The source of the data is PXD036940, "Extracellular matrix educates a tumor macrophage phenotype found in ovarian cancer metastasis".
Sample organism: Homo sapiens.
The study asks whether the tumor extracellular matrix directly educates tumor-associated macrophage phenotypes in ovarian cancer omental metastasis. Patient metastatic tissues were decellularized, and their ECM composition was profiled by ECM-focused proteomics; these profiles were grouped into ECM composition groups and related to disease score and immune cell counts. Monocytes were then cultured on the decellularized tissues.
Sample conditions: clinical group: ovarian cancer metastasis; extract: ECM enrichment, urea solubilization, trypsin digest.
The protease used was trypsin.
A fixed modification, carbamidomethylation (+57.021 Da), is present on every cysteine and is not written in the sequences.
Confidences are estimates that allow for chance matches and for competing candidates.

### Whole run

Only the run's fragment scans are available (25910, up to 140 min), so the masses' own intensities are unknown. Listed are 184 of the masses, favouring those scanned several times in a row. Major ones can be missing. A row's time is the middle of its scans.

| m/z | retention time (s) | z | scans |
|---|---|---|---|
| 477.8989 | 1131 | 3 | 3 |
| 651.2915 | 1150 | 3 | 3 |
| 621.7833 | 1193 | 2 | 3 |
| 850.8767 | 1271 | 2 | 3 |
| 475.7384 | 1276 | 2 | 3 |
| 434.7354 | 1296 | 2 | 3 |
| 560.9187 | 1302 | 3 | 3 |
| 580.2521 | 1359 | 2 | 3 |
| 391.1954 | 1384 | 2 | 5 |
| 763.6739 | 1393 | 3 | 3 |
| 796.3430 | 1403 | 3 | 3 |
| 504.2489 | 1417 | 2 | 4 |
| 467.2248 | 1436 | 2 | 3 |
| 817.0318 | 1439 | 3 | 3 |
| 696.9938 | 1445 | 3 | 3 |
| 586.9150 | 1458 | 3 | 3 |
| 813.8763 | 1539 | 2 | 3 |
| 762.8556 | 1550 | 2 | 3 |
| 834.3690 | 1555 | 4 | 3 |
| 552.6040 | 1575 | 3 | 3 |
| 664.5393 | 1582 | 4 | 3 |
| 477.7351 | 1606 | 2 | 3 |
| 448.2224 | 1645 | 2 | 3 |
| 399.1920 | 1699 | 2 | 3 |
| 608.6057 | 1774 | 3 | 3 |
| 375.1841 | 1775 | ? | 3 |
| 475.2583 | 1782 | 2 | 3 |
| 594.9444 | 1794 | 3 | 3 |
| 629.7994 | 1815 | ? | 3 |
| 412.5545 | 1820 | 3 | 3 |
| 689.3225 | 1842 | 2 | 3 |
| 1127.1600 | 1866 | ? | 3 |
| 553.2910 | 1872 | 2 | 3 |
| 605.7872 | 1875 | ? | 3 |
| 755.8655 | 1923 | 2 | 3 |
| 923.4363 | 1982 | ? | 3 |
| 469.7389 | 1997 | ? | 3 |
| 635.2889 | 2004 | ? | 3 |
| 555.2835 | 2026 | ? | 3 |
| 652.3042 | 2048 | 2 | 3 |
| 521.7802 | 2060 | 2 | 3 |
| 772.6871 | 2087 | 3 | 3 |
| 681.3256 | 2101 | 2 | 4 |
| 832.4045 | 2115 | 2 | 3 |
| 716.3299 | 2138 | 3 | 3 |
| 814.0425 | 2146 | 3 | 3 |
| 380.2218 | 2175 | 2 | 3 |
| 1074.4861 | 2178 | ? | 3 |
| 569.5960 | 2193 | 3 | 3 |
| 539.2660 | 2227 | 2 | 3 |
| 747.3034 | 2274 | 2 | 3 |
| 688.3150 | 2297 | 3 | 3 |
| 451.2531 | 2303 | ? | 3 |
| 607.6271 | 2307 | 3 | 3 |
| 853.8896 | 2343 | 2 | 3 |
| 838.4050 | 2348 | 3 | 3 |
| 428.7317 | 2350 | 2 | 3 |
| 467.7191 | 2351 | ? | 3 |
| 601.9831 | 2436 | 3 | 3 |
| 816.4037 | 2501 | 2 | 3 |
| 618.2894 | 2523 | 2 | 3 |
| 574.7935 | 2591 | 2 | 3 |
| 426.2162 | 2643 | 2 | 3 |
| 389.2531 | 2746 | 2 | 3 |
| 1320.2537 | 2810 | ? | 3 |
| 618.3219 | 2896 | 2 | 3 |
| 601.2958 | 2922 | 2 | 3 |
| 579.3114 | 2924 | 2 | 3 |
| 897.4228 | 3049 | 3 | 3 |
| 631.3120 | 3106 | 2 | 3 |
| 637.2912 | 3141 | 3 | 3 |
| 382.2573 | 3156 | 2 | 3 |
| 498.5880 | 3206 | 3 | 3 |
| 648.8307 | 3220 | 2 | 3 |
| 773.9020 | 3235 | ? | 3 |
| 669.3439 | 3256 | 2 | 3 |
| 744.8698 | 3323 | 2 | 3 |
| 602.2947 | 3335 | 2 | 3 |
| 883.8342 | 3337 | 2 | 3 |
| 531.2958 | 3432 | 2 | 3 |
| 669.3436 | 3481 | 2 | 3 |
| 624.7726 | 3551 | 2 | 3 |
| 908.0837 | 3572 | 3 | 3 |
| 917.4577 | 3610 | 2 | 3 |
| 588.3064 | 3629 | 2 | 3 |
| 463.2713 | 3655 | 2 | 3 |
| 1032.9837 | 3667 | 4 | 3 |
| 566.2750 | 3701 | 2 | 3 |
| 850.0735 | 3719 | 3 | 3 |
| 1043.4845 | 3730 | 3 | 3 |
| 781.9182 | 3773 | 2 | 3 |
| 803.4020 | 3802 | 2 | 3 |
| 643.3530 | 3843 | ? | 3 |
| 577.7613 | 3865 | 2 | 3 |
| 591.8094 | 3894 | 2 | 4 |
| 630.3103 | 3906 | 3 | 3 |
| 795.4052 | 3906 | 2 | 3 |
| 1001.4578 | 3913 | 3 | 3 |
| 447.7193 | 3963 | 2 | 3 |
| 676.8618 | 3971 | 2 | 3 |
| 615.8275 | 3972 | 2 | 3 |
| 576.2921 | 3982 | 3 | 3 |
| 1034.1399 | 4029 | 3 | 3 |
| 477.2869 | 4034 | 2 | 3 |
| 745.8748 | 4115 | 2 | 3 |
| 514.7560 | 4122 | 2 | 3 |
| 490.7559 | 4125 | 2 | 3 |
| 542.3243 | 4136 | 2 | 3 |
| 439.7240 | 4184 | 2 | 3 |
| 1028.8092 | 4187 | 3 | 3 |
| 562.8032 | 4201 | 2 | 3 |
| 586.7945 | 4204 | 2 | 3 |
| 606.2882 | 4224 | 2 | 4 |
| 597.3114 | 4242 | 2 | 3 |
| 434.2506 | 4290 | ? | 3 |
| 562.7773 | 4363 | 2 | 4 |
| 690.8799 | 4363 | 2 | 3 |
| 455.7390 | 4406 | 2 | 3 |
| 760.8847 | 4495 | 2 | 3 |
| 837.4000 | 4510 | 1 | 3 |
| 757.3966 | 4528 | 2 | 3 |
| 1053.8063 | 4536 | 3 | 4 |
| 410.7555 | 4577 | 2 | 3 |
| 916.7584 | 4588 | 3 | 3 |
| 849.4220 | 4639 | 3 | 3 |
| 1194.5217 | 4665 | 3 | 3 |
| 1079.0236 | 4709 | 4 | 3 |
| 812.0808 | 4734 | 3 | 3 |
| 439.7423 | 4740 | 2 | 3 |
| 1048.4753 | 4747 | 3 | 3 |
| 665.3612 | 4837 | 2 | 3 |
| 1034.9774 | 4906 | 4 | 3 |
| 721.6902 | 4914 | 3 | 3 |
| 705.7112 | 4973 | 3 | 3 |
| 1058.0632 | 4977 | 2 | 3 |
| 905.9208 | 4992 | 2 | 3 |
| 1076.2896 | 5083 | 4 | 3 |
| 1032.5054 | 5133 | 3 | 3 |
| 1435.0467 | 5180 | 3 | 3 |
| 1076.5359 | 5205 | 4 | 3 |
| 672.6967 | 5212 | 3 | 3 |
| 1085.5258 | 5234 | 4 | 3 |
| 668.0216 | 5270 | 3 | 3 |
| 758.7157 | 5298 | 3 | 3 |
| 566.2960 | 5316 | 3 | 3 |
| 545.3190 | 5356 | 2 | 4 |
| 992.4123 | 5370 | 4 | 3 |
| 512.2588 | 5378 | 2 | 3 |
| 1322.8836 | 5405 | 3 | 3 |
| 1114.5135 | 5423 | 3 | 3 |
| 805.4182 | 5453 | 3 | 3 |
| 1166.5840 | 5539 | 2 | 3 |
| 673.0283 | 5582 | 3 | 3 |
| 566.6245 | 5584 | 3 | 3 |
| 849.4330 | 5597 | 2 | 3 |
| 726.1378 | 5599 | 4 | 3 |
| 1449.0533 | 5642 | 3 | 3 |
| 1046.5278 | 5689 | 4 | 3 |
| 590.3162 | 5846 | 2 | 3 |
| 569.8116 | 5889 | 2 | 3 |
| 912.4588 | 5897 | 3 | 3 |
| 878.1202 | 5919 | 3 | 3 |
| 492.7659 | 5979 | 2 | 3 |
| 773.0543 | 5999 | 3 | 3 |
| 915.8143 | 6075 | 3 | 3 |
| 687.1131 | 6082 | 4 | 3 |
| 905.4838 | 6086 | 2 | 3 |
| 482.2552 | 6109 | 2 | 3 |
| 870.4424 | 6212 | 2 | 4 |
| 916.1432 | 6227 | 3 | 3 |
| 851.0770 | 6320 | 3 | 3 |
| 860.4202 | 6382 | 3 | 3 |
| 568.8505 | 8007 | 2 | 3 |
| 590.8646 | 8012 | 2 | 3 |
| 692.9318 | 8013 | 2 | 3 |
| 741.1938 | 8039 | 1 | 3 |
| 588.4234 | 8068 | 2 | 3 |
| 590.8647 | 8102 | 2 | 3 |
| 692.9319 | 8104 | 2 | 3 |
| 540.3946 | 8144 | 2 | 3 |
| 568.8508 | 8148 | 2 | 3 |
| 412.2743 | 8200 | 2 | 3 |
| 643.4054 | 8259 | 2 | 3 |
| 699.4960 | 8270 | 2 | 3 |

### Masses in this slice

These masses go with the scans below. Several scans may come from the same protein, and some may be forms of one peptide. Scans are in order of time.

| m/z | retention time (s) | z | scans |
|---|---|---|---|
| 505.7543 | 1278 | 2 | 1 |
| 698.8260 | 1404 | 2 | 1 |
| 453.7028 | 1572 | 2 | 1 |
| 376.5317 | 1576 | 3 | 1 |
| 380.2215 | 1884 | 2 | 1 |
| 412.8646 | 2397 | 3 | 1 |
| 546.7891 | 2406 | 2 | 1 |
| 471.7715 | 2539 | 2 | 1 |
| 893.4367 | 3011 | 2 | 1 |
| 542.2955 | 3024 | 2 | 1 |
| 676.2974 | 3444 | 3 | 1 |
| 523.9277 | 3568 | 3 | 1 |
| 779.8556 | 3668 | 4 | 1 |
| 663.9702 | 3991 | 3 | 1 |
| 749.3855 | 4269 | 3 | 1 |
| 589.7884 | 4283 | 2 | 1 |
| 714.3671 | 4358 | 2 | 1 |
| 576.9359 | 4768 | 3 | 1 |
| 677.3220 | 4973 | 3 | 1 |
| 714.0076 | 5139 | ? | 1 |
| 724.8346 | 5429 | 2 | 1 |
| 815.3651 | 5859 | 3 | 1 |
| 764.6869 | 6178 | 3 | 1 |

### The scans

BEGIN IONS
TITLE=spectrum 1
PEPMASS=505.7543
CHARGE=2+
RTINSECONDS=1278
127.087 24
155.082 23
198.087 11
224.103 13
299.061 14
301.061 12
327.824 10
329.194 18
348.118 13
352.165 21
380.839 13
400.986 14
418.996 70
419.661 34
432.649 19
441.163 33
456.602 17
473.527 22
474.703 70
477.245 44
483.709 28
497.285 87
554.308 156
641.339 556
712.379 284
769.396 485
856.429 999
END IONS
Annotated peaks: 329.194 y3, 497.285 y5, 554.308 y6, 641.339 y7, 712.379 y8, 769.396 y9, 856.429 y10, 477.245 y11 2+, 155.082 b2, 224.103 b3-H2O, 352.165 b5-H2O, 127.087 a2
Proposed peptide: GPSGASGPAGPR (prob. 0.99)
Source protein: Collagen alpha-1(I) chain (COL1A1, P02452)

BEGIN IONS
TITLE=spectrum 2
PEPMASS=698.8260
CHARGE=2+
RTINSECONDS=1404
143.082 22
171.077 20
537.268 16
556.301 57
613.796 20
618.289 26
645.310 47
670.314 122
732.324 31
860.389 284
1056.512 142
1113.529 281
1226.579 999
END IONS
Annotated peaks: 618.289 y6, 732.324 y7, 860.389 y9, 1056.512 y11, 1113.529 y12, 1226.579 y13, 613.796 y13 2+, 670.314 y14 2+, 171.077 b2, 537.268 b6, 143.082 a2
Proposed peptide: GP[+15.9949]P[+15.9949]GPVGANGSP[+15.9949]GER (prob. 0.75)
Source protein: Collagen alpha-3(V) chain (COL5A3, P25940), if the peptide is right

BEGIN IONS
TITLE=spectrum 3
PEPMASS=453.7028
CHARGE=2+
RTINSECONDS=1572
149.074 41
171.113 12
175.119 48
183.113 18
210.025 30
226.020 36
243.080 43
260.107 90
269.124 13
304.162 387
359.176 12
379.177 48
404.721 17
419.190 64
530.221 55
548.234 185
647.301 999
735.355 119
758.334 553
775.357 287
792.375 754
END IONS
Annotated peaks: 175.119 y1, 304.162 y2, 419.190 y3, 548.234 y4, 647.301 y5, 775.357 y6, 260.107 b2, 359.176 b3, 530.221 y4-H2O, 758.334 y6-NH3, 379.177 y6-H2O 2+, 243.080 b2-NH3
Proposed peptide: MQVEDER (prob. 0.99)
Source protein: Myosin-10 (MYH10, P35580)

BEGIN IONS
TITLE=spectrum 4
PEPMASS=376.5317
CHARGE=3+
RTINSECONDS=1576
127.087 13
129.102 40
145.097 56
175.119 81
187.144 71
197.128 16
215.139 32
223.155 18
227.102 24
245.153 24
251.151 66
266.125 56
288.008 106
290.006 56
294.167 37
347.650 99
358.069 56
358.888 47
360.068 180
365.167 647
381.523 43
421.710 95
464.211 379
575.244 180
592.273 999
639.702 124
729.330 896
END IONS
Annotated peaks: 175.119 y1, 464.211 y4, 592.273 y5, 729.330 y6, 365.167 y6 2+, 421.710 y7 2+, 575.244 y5-NH3, 145.097 a2, 187.144 int. TL-CO, 197.128 int. TL-H2O, 215.139 int. TL, 223.155 int. LH-CO, 251.151 int. LH, 266.125 int. HQ
Proposed peptide: ATLLHQSSDR (prob. 0.99)
Source protein: Myosin-10 (MYH10, P35580)

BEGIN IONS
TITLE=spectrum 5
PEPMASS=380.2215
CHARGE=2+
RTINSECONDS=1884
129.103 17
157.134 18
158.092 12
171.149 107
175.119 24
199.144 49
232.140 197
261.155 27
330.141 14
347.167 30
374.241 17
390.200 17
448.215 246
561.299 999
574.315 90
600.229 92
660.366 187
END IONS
Annotated peaks: 175.119 y1, 232.140 y2, 347.167 y3, 448.215 y4, 561.299 y5, 660.366 y6, 199.144 b2, 158.092 y1-NH3, 330.141 y3-NH3, 171.149 a2
Proposed peptide: VVITDGR (prob. 0.99)
Source protein: Collagen alpha-1(XIV) chain (COL14A1, Q05707) (or a close relative)

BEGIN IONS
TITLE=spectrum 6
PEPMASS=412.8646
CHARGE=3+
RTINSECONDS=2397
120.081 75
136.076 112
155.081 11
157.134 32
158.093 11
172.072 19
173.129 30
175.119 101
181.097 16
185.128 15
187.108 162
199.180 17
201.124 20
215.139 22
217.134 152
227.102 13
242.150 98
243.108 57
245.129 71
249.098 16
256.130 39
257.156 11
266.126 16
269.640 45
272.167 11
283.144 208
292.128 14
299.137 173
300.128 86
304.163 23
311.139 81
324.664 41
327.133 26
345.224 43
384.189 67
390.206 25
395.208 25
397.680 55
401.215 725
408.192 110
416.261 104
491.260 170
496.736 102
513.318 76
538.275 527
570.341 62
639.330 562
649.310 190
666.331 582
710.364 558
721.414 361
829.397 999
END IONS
Annotated peaks: 175.119 y1, 304.163 y2, 401.215 y3, 538.275 y4, 269.640 y4 2+, 666.331 y5, 829.397 y6, 496.736 y7 2+, 245.129 b2, 408.192 b3, 158.093 y1-NH3, 384.189 y3-NH3, 649.310 y5-NH3, 324.664 y5-H2O 2+, 217.134 a2, 227.102 int. PE, 266.126 int. QH, 283.144 int. FY-CO, 292.128 int. YQ, 299.137 int. YY-CO, 311.139 int. FY, 327.133 int. YY, 120.081 imm F, 136.076 imm Y
Proposed peptide: PFYYQHPER (prob. 0.99)
Source protein: Laminin subunit beta-1 (LAMB1, P07942)

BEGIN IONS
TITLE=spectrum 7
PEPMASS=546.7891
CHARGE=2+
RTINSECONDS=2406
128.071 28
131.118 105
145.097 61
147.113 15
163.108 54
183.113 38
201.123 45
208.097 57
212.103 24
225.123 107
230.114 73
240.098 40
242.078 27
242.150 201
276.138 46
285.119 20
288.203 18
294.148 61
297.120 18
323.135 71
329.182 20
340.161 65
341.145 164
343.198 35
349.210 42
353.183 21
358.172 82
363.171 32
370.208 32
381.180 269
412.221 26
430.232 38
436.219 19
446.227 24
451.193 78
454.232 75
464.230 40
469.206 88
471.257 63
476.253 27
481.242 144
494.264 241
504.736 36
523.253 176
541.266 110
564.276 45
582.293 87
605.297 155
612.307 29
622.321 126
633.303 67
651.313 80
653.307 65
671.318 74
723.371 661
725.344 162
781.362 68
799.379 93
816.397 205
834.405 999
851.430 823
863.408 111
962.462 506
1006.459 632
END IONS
Annotated peaks: 147.113 y1, 294.148 y2, 381.180 y3, 494.264 y4, 622.321 y5, 723.371 y6, 851.430 y7, 242.150 b2, 370.208 b3, 471.257 b4, 276.138 y2-H2O, 363.171 y3-H2O, 476.253 y4-H2O, 605.297 y5-NH3, 834.405 y7-NH3, 962.462 y8-NH3, 481.242 y8-H2O 2+, 225.123 b2-NH3, 353.183 b3-NH3, 454.232 b4-NH3, 582.293 b5-NH3, 183.113 int. LS-H2O, 201.123 int. LS, 212.103 int. QT-H2O, 230.114 int. QT, 329.182 int. QLS, 340.161 int. QQT-H2O, 343.198 int. TQL, 358.172 int. QQT, 430.232 int. TQLS
Proposed peptide: LQQTQLSM[+15.9949]K (prob. 0.99)
Source protein: Collagen alpha-3(V) chain (COL5A3, P25940)

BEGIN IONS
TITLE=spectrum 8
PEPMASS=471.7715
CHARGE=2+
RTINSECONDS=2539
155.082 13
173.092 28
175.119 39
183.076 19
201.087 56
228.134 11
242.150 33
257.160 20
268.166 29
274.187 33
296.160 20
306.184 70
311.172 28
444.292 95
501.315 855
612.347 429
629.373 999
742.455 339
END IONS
Annotated peaks: 175.119 y1, 274.187 y2, 444.292 y4, 501.315 y5, 629.373 y6, 742.455 y7, 201.087 b2, 257.160 y2-NH3, 612.347 y6-NH3, 183.076 b2-H2O, 296.160 b3-H2O, 173.092 a2, 228.134 int. GGI, 242.150 int. IQ
Proposed peptide: EAIQGGIVR (prob. 0.99)
Source protein: Platelet endothelial cell adhesion molecule (PECAM1, P16284)

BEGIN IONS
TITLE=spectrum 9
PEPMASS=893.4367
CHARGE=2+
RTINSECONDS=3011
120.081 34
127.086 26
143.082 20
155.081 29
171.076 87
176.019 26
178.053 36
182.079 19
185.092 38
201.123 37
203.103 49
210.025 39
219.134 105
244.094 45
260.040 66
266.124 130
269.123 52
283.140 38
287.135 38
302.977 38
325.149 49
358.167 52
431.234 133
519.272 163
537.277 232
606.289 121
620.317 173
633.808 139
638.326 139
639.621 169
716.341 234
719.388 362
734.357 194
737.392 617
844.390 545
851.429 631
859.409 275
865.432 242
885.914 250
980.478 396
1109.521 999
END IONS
Annotated peaks: 219.134 y2, 519.272 y5, 620.317 y6, 266.124 b2, 537.277 b5, 638.326 b6, 737.392 b7, 851.429 b8, 980.478 b9, 1109.521 b10, 201.123 y2-H2O, 719.388 b7-H2O, 185.092 int. TT-H2O, 203.103 int. TT, 244.094 int. NE, 269.123 int. QGT-H2O, 287.135 int. QGT
Proposed peptide: HQGTITVNEEGTQATTV (prob. 0.99)
Source protein: Heparin cofactor 2 (SERPIND1, P05546)

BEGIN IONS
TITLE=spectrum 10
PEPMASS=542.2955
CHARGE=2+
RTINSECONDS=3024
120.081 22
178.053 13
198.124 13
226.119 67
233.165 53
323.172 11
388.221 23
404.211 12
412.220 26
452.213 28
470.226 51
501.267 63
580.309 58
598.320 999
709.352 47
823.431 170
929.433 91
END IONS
Annotated peaks: 404.211 y3, 501.267 y4, 598.320 y5, 823.431 y7, 412.220 y7 2+, 580.309 y5-H2O, 709.352 y6-NH3, 233.165 a2, 198.124 int. PQ-CO, 226.119 int. PQ, 323.172 int. PQP, 452.213 int. PPQE, 120.081 imm F
Proposed peptide: FLPQPPQEK (prob. 0.99)
Source protein: Collagen alpha-1(I) chain (COL1A1, P02452)

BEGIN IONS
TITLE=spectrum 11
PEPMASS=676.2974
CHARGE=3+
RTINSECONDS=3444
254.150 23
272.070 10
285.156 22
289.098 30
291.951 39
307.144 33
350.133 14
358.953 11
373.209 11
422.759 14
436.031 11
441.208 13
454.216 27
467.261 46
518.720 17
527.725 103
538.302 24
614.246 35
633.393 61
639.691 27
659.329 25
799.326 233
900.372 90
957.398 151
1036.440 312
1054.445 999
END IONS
Annotated peaks: 307.144 y2, 454.216 y3, 614.246 y4, 799.326 y6, 900.372 y7, 957.398 y8, 1054.445 y9, 527.725 y9 2+, 1036.440 y9-H2O, 518.720 y9-H2O 2+, 254.150 b3-H2O, 467.261 b6-H2O, 538.302 b7-H2O, 285.156 int. GGVA, 289.098 int. CQ, 441.208 int. PGTGQ
Proposed peptide: GTLGGVAECQPGTGQCFCK (prob. 0.90)
Source protein: Laminin subunit alpha-5 (LAMA5, O15230)

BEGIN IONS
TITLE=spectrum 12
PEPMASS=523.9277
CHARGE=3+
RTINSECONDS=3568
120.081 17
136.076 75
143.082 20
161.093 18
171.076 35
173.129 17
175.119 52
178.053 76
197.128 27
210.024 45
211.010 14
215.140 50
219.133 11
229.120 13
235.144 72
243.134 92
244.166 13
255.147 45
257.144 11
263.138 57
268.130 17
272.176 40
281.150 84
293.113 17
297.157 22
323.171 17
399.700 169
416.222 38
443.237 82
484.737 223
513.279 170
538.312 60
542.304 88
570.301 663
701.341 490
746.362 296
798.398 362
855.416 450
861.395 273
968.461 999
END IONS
Annotated peaks: 175.119 y1, 272.176 y2, 416.222 y4, 513.279 y5, 257.144 y5 2+, 570.301 y6, 701.341 y7, 798.398 y8, 399.700 y8 2+, 855.416 y9, 968.461 y10, 484.737 y10 2+, 255.147 y2-NH3, 171.076 b2-H2O, 161.093 a2, 268.130 int. P[+15.9949]GP
Proposed peptide: STGGISVP[+15.9949]GPMGPSGPR (prob. 0.90)
Source protein: Collagen alpha-1(I) chain (COL1A1, P02452)

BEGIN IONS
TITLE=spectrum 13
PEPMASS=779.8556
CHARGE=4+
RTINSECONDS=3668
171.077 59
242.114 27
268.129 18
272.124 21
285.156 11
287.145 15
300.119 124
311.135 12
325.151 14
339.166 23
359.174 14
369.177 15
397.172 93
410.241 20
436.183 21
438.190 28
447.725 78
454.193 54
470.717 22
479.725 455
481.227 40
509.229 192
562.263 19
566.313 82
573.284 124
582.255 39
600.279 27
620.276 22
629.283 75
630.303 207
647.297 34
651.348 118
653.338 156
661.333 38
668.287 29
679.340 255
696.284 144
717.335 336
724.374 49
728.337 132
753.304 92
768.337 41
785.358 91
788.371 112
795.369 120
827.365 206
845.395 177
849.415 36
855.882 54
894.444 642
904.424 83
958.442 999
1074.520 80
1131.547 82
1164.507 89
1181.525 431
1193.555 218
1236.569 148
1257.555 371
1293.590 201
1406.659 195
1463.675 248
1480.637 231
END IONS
Annotated peaks: 573.284 y5, 287.145 y5 2+, 630.303 y6, 717.335 y7, 359.174 y7 2+, 788.371 y8, 845.395 y9, 958.442 y10, 479.725 y10 2+, 1257.555 y13, 629.283 y13 2+, 827.365 y17 2+, 855.882 y18 2+, 679.340 b8, 849.415 b10, 1074.520 b12, 1131.547 b13, 1406.659 b15, 1463.675 b16, 653.338 y7-CH4SO, 724.374 y8-CH4SO, 894.444 y10-CH4SO, 447.725 y10-CH4SO 2+, 470.717 y10-H2O 2+, 1193.555 y13-CH4SO, 620.276 y13-H2O 2+, 795.369 y17-CH4SO 2+, 661.333 b8-H2O, 651.348 a8, 171.077 int. P[+15.9949]G, 242.114 int. GAP[+15.9949], 268.129 int. GP[+15.9949]P, 300.119 int. P[+15.9949]GE, 325.151 int. GP[+15.9949]PG, 339.166 int. P[+15.9949]PGA, 397.172 int. PP[+15.9949]GE, 600.279 int. P[+15.9949]GPQGF
Proposed peptide: GLP[+15.9949]GP[+15.9949]PGAP[+15.9949]GPQGFQGPP[+15.9949]GEP[+15.9949]GEP[+15.9949]GASGPM[+15.9949]GPR (prob. 0.20); alternatively GLP[+15.9949]GPP[+15.9949]GAP[+15.9949]GPQGFQGP[+15.9949]PGEP[+15.9949]GEP[+15.9949]GASGPM[+15.9949]GPR (prob. 0.20)
Too few site-determining ions to place the modification firmly.
Source protein: Collagen alpha-1(I) chain (COL1A1, P02452), if the peptide is right

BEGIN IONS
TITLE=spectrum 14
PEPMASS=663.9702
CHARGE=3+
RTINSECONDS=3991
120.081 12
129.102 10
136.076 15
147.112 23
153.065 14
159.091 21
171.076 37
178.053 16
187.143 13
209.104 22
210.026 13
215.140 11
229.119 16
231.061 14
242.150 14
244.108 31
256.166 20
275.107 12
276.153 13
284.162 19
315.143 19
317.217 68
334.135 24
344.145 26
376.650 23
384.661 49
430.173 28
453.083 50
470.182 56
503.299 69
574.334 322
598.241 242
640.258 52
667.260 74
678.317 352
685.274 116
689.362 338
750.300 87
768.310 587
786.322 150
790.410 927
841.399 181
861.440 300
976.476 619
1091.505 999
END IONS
Annotated peaks: 147.112 y1, 317.217 y3, 503.299 y4, 574.334 y5, 689.362 y6, 790.410 y7, 861.440 y8, 976.476 y9, 1091.505 y10, 209.104 b2, 470.182 b4, 598.241 b5, 685.274 b6, 786.322 b7, 129.102 y1-H2O, 667.260 b6-H2O, 334.135 b6-H2O 2+, 768.310 b7-H2O, 384.661 b7-H2O 2+, 187.143 int. TL-CO, 215.140 int. TL, 229.119 int. LD, 231.061 int. DD, 244.108 int. WG, 315.143 int. AWG, 344.145 int. LDD, 430.173 int. DAWG, 159.091 imm W
Proposed peptide: AHNM[+15.9949]QSTLDDATDAWGIK (prob. 0.99)
Source protein: Stomatin (STOM, P27105)

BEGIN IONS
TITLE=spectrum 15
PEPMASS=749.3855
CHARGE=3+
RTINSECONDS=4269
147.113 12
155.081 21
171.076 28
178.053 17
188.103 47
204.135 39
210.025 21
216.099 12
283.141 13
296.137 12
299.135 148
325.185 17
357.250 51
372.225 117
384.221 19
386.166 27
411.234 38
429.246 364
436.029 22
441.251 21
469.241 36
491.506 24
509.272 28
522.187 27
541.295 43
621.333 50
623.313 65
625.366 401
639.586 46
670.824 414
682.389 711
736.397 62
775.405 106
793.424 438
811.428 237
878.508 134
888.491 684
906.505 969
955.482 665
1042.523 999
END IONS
Annotated peaks: 147.113 y1, 204.135 y2, 372.225 y4, 429.246 y5, 625.366 y7, 682.389 y8, 811.428 y9, 955.482 y11, 1042.523 y12, 670.824 y15 2+, 155.081 b2, 325.185 b4, 509.272 b6, 623.313 b8, 736.397 b9, 793.424 b10, 906.505 b11, 469.241 y11-H2O 2+, 775.405 b10-H2O, 888.491 b11-H2O, 878.508 a11, 171.076 int. GP[+15.9949], 188.103 int. QS-CO, 216.099 int. QS, 283.141 int. GPAG, 299.135 int. P[+15.9949]GQ, 386.166 int. P[+15.9949]GQS
Proposed peptide: GPLGP[+15.9949]AGGIGLP[+15.9949]GQSGSEGPVGPAGK (prob. 0.60); alternatively GP[+15.9949]LGPAGGIGLP[+15.9949]GQSGSEGPVGPAGK (prob. 0.10)
Too few site-determining ions to place the modification firmly.
Source protein: Collagen alpha-3(V) chain (COL5A3, P25940), if the peptide is right

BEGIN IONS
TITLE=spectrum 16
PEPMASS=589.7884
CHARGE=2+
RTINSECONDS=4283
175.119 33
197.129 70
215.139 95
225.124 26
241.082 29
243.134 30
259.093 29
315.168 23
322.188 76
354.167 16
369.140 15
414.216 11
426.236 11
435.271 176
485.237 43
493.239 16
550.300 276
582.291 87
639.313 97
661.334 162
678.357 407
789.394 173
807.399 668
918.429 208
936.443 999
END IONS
Annotated peaks: 175.119 y1, 322.188 y2, 435.271 y3, 550.300 y4, 678.357 y5, 807.399 y6, 936.443 y7, 243.134 b2, 661.334 y5-NH3, 789.394 y6-H2O, 918.429 y7-H2O, 225.124 b2-H2O, 354.167 b3-H2O, 215.139 a2, 241.082 int. EE-H2O, 259.093 int. EE
Proposed peptide: ELEEQDLFR (prob. 0.99)
Source protein: EH domain-containing protein 2 (EHD2, Q9NZN4)

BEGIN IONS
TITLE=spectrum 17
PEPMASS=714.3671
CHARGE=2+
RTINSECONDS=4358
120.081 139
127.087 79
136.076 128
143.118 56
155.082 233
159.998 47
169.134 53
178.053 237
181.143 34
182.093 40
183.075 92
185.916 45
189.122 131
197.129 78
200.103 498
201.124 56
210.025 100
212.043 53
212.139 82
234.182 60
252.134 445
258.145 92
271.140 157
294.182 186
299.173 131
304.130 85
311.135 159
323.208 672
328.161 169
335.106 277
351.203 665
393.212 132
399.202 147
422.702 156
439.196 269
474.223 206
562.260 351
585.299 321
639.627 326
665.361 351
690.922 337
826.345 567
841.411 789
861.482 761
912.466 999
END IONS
Annotated peaks: 189.122 y2, 155.082 b2, 252.134 b3, 351.203 b4, 585.299 b6, 841.411 b8, 912.466 b9, 299.173 y3-H2O, 127.087 a2, 323.208 a4, 271.140 int. AQA, 294.182 int. PPV, 328.161 int. QQA, 120.081 imm F
Proposed peptide: GPPVSFQQAQAQAV (prob. 0.99)
Source protein: Collagen alpha-3(V) chain (COL5A3, P25940)

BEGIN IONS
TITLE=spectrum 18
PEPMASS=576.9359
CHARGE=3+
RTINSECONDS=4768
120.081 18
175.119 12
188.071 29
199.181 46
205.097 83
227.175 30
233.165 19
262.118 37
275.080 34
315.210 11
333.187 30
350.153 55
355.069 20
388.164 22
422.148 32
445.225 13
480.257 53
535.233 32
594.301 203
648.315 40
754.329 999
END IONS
Annotated peaks: 175.119 y1, 333.187 y3, 480.257 y4, 594.301 y5, 754.329 y6, 535.233 b4, 648.315 b5, 233.165 a2, 262.118 int. NF, 275.080 int. CN, 388.164 int. CNI, 422.148 int. FCN, 120.081 imm F
Proposed peptide: LFCNINNVCNFASR (prob. 0.99)
Source protein: Collagen alpha-1(IV) chain (COL4A1, P02462)

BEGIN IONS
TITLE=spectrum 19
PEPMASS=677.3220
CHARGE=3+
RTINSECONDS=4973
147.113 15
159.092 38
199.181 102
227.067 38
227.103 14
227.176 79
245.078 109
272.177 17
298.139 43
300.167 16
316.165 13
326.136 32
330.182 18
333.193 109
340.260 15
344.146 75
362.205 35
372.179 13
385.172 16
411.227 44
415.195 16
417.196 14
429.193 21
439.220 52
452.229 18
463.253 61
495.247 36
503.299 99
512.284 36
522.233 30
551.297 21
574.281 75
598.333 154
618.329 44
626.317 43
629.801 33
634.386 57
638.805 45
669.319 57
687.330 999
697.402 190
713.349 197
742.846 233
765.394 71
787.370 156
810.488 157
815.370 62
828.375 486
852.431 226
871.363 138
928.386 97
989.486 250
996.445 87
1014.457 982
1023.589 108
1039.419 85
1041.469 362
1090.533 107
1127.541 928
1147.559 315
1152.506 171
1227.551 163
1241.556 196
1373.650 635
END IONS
Annotated peaks: 147.113 y1, 333.193 y2, 503.299 y4, 618.329 y5, 765.394 y6, 852.431 y7, 989.486 y8, 495.247 y8 2+, 1090.533 y9, 1147.559 y10, 574.281 y10 2+, 638.805 y11 2+, 1373.650 y12, 687.330 y12 2+, 787.370 y14 2+, 245.078 b2, 344.146 b3, 1041.469 b10, 316.165 y2-NH3, 629.801 y11-H2O 2+, 742.846 y13-H2O 2+, 227.067 b2-H2O, 326.136 b3-H2O, 439.220 b4-H2O, 227.103 int. EP, 298.139 int. AEP, 385.172 int. PEGT, 411.227 int. IAEP, 522.233 int. PEGTH, 159.092 imm W
Proposed peptide: EDVIAEPEGTHSFDGIWK (prob. 0.99)
Source protein: Caveolin-1 (CAV1, Q03135)

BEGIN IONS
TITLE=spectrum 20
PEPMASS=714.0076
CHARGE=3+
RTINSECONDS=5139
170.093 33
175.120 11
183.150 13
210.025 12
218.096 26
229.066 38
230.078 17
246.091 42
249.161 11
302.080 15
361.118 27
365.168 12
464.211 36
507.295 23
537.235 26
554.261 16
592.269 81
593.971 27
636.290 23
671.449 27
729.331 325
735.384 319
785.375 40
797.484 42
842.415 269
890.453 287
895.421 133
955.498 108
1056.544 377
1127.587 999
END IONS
Relative to scan 4, this peptide measures about 1012.43 Da heavier. Shared peaks include scan 4's y1, y4, y5, y6 and y6 2+.
Annotated peaks: 175.120 y1, 464.211 y4, 592.269 y5, 729.331 y6, 365.168 y6 2+, 842.415 y7, 955.498 y8, 1056.544 y9, 1127.587 y10, 890.453 y16 2+, 593.971 y16 3+, 246.091 b2, 361.118 b3, 229.066 b2-NH3, 218.096 a2, 230.078 int. ND, 554.261 int. PLNDN
Proposed peptide: NMDPLNDNVATLLHQSSDR (prob. 0.99)
Source protein: Myosin-10 (MYH10, P35580)

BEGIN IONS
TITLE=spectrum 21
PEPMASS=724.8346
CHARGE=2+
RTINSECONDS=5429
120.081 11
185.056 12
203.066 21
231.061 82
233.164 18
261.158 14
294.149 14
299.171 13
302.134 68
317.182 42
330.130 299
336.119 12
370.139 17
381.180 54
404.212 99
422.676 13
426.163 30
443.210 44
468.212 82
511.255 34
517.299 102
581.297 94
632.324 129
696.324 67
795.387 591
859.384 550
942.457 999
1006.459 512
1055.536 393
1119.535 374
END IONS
Annotated peaks: 294.149 y2, 381.180 y3, 468.212 y4, 581.297 y5, 696.324 y6, 859.384 y7, 1006.459 y8, 1119.535 y9, 231.061 b2, 330.130 b3, 443.210 b4, 317.182 y3-CH4SO, 404.212 y4-CH4SO, 517.299 y5-CH4SO, 632.324 y6-CH4SO, 795.387 y7-CH4SO, 942.457 y8-CH4SO, 1055.536 y9-CH4SO, 203.066 a2, 302.134 a3, 233.164 int. LF-CO, 261.158 int. LF, 426.163 int. FYN[+0.9840], 120.081 imm F
Proposed peptide: DDVLFYN[+0.9840]ISSM[+15.9949]K (prob. 0.99)
Source protein: Platelet endothelial cell adhesion molecule (PECAM1, P16284)

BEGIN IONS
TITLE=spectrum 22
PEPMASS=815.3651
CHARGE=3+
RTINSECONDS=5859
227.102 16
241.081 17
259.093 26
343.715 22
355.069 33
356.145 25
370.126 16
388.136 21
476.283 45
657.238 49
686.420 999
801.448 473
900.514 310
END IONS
Annotated peaks: 476.283 y4, 686.420 y6, 343.715 y6 2+, 801.448 y7, 900.514 y8, 657.238 b6, 227.102 int. PE, 241.081 int. EE-H2O, 259.093 int. EE, 356.145 int. PEE, 370.126 int. EEE-H2O, 388.136 int. EEE
Proposed peptide: GDPEEEEEEEEELVDPLTTVR (prob. 0.90)
Source protein: Cytochrome b-c1 complex subunit 6, mitochondrial (UQCRH, P07919) (or a close relative)

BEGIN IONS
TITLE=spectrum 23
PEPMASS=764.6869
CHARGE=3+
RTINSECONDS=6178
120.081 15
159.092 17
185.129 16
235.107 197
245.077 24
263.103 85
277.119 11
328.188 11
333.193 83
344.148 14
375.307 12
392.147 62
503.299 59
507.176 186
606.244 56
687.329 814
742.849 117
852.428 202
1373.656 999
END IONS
Relative to scan 19, this peptide measures about 262.09 Da heavier. Shared peaks include scan 19's y2, y4, y7, y12 and y12 2+. Shifted by that mass: scan 19's b2 to 507.176 (b4 here), b3 to 606.244 (b5 here).
Annotated peaks: 333.193 y2, 503.299 y4, 852.428 y7, 1373.656 y12, 687.329 y12 2+, 263.103 b2, 392.147 b3, 507.176 b4, 606.244 b5, 742.849 y13-H2O 2+, 235.107 a2, 185.129 int. IA, 245.077 int. ED, 277.119 int. FE, 328.188 int. DVI, 344.148 int. EDV, 120.081 imm F, 159.092 imm W
Proposed peptide: DFEDVIAEPEGTHSFDGIWK (prob. 0.90)
Source protein: Caveolin-1 (CAV1, Q03135)

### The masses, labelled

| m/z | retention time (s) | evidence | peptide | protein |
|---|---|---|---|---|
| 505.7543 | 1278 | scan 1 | GPSGASGPAGPR | COL1A1 |
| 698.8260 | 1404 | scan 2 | GP[+15.9949]P[+15.9949]GPVGANGSP[+15.9949]GER (uncertain) | COL5A3, if the peptide is right |
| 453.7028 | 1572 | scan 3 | MQVEDER | MYH10 |
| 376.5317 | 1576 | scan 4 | ATLLHQSSDR | MYH10 |
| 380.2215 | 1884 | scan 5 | VVITDGR | COL14A1 (or a close relative) |
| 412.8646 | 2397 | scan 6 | PFYYQHPER | LAMB1 |
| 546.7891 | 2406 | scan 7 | LQQTQLSM[+15.9949]K | COL5A3 |
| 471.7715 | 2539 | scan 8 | EAIQGGIVR | PECAM1 |
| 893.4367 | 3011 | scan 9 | HQGTITVNEEGTQATTV | SERPIND1 |
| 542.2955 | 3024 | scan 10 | FLPQPPQEK | COL1A1 |
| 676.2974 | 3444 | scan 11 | GTLGGVAECQPGTGQCFCK | LAMA5 |
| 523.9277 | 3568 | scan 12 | STGGISVP[+15.9949]GPMGPSGPR | COL1A1 |
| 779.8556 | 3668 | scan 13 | GLP[+15.9949]GP[+15.9949]PGAP[+15.9949]GPQGFQGPP[+15.9949]GEP[+15.9949]GEP[+15.9949]GASGPM[+15.9949]GPR (only a guess) | COL1A1, if the peptide is right |
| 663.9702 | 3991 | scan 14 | AHNM[+15.9949]QSTLDDATDAWGIK | STOM |
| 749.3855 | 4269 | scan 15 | GPLGP[+15.9949]AGGIGLP[+15.9949]GQSGSEGPVGPAGK (uncertain) | COL5A3, if the peptide is right |
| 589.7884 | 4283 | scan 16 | ELEEQDLFR | EHD2 |
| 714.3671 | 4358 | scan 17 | GPPVSFQQAQAQAV | COL5A3 |
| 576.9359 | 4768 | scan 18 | LFCNINNVCNFASR | COL4A1 |
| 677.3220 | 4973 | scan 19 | EDVIAEPEGTHSFDGIWK | CAV1 |
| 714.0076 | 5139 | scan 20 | NMDPLNDNVATLLHQSSDR | MYH10 |
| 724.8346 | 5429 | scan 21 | DDVLFYN[+0.9840]ISSM[+15.9949]K | PECAM1 |
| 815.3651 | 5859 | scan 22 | GDPEEEEEEEEELVDPLTTVR | UQCRH (or a close relative) |
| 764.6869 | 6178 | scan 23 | DFEDVIAEPEGTHSFDGIWK | CAV1 |

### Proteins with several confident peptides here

- Scans 1, 10 and 12: 3 peptides of Collagen alpha-1(I) chain (COL1A1, P02452). These scans cover residues 171-187, 1130-1141 and 1200-1208 of its 1464 residues. Scan 13 may belong here too.
- Scans 3, 4 and 20: 3 peptides of Myosin-10 (MYH10, P35580). These scans cover residues 595-613 and 1856-1862 of its 1976 residues.
- Scans 7 and 17: 2 peptides of Collagen alpha-3(V) chain (COL5A3, P25940). These scans cover residues 456-478 of its 1745 residues. Scans 2 and 15 may belong here too.
- Scans 8 and 21: 2 peptides of Platelet endothelial cell adhesion molecule (PECAM1, P16284). These scans cover residues 78-89 and 141-149 of its 738 residues.
- Scans 19 and 23: 2 peptides of Caveolin-1 (CAV1, Q03135). These scans cover residues 67-86 of its 178 residues.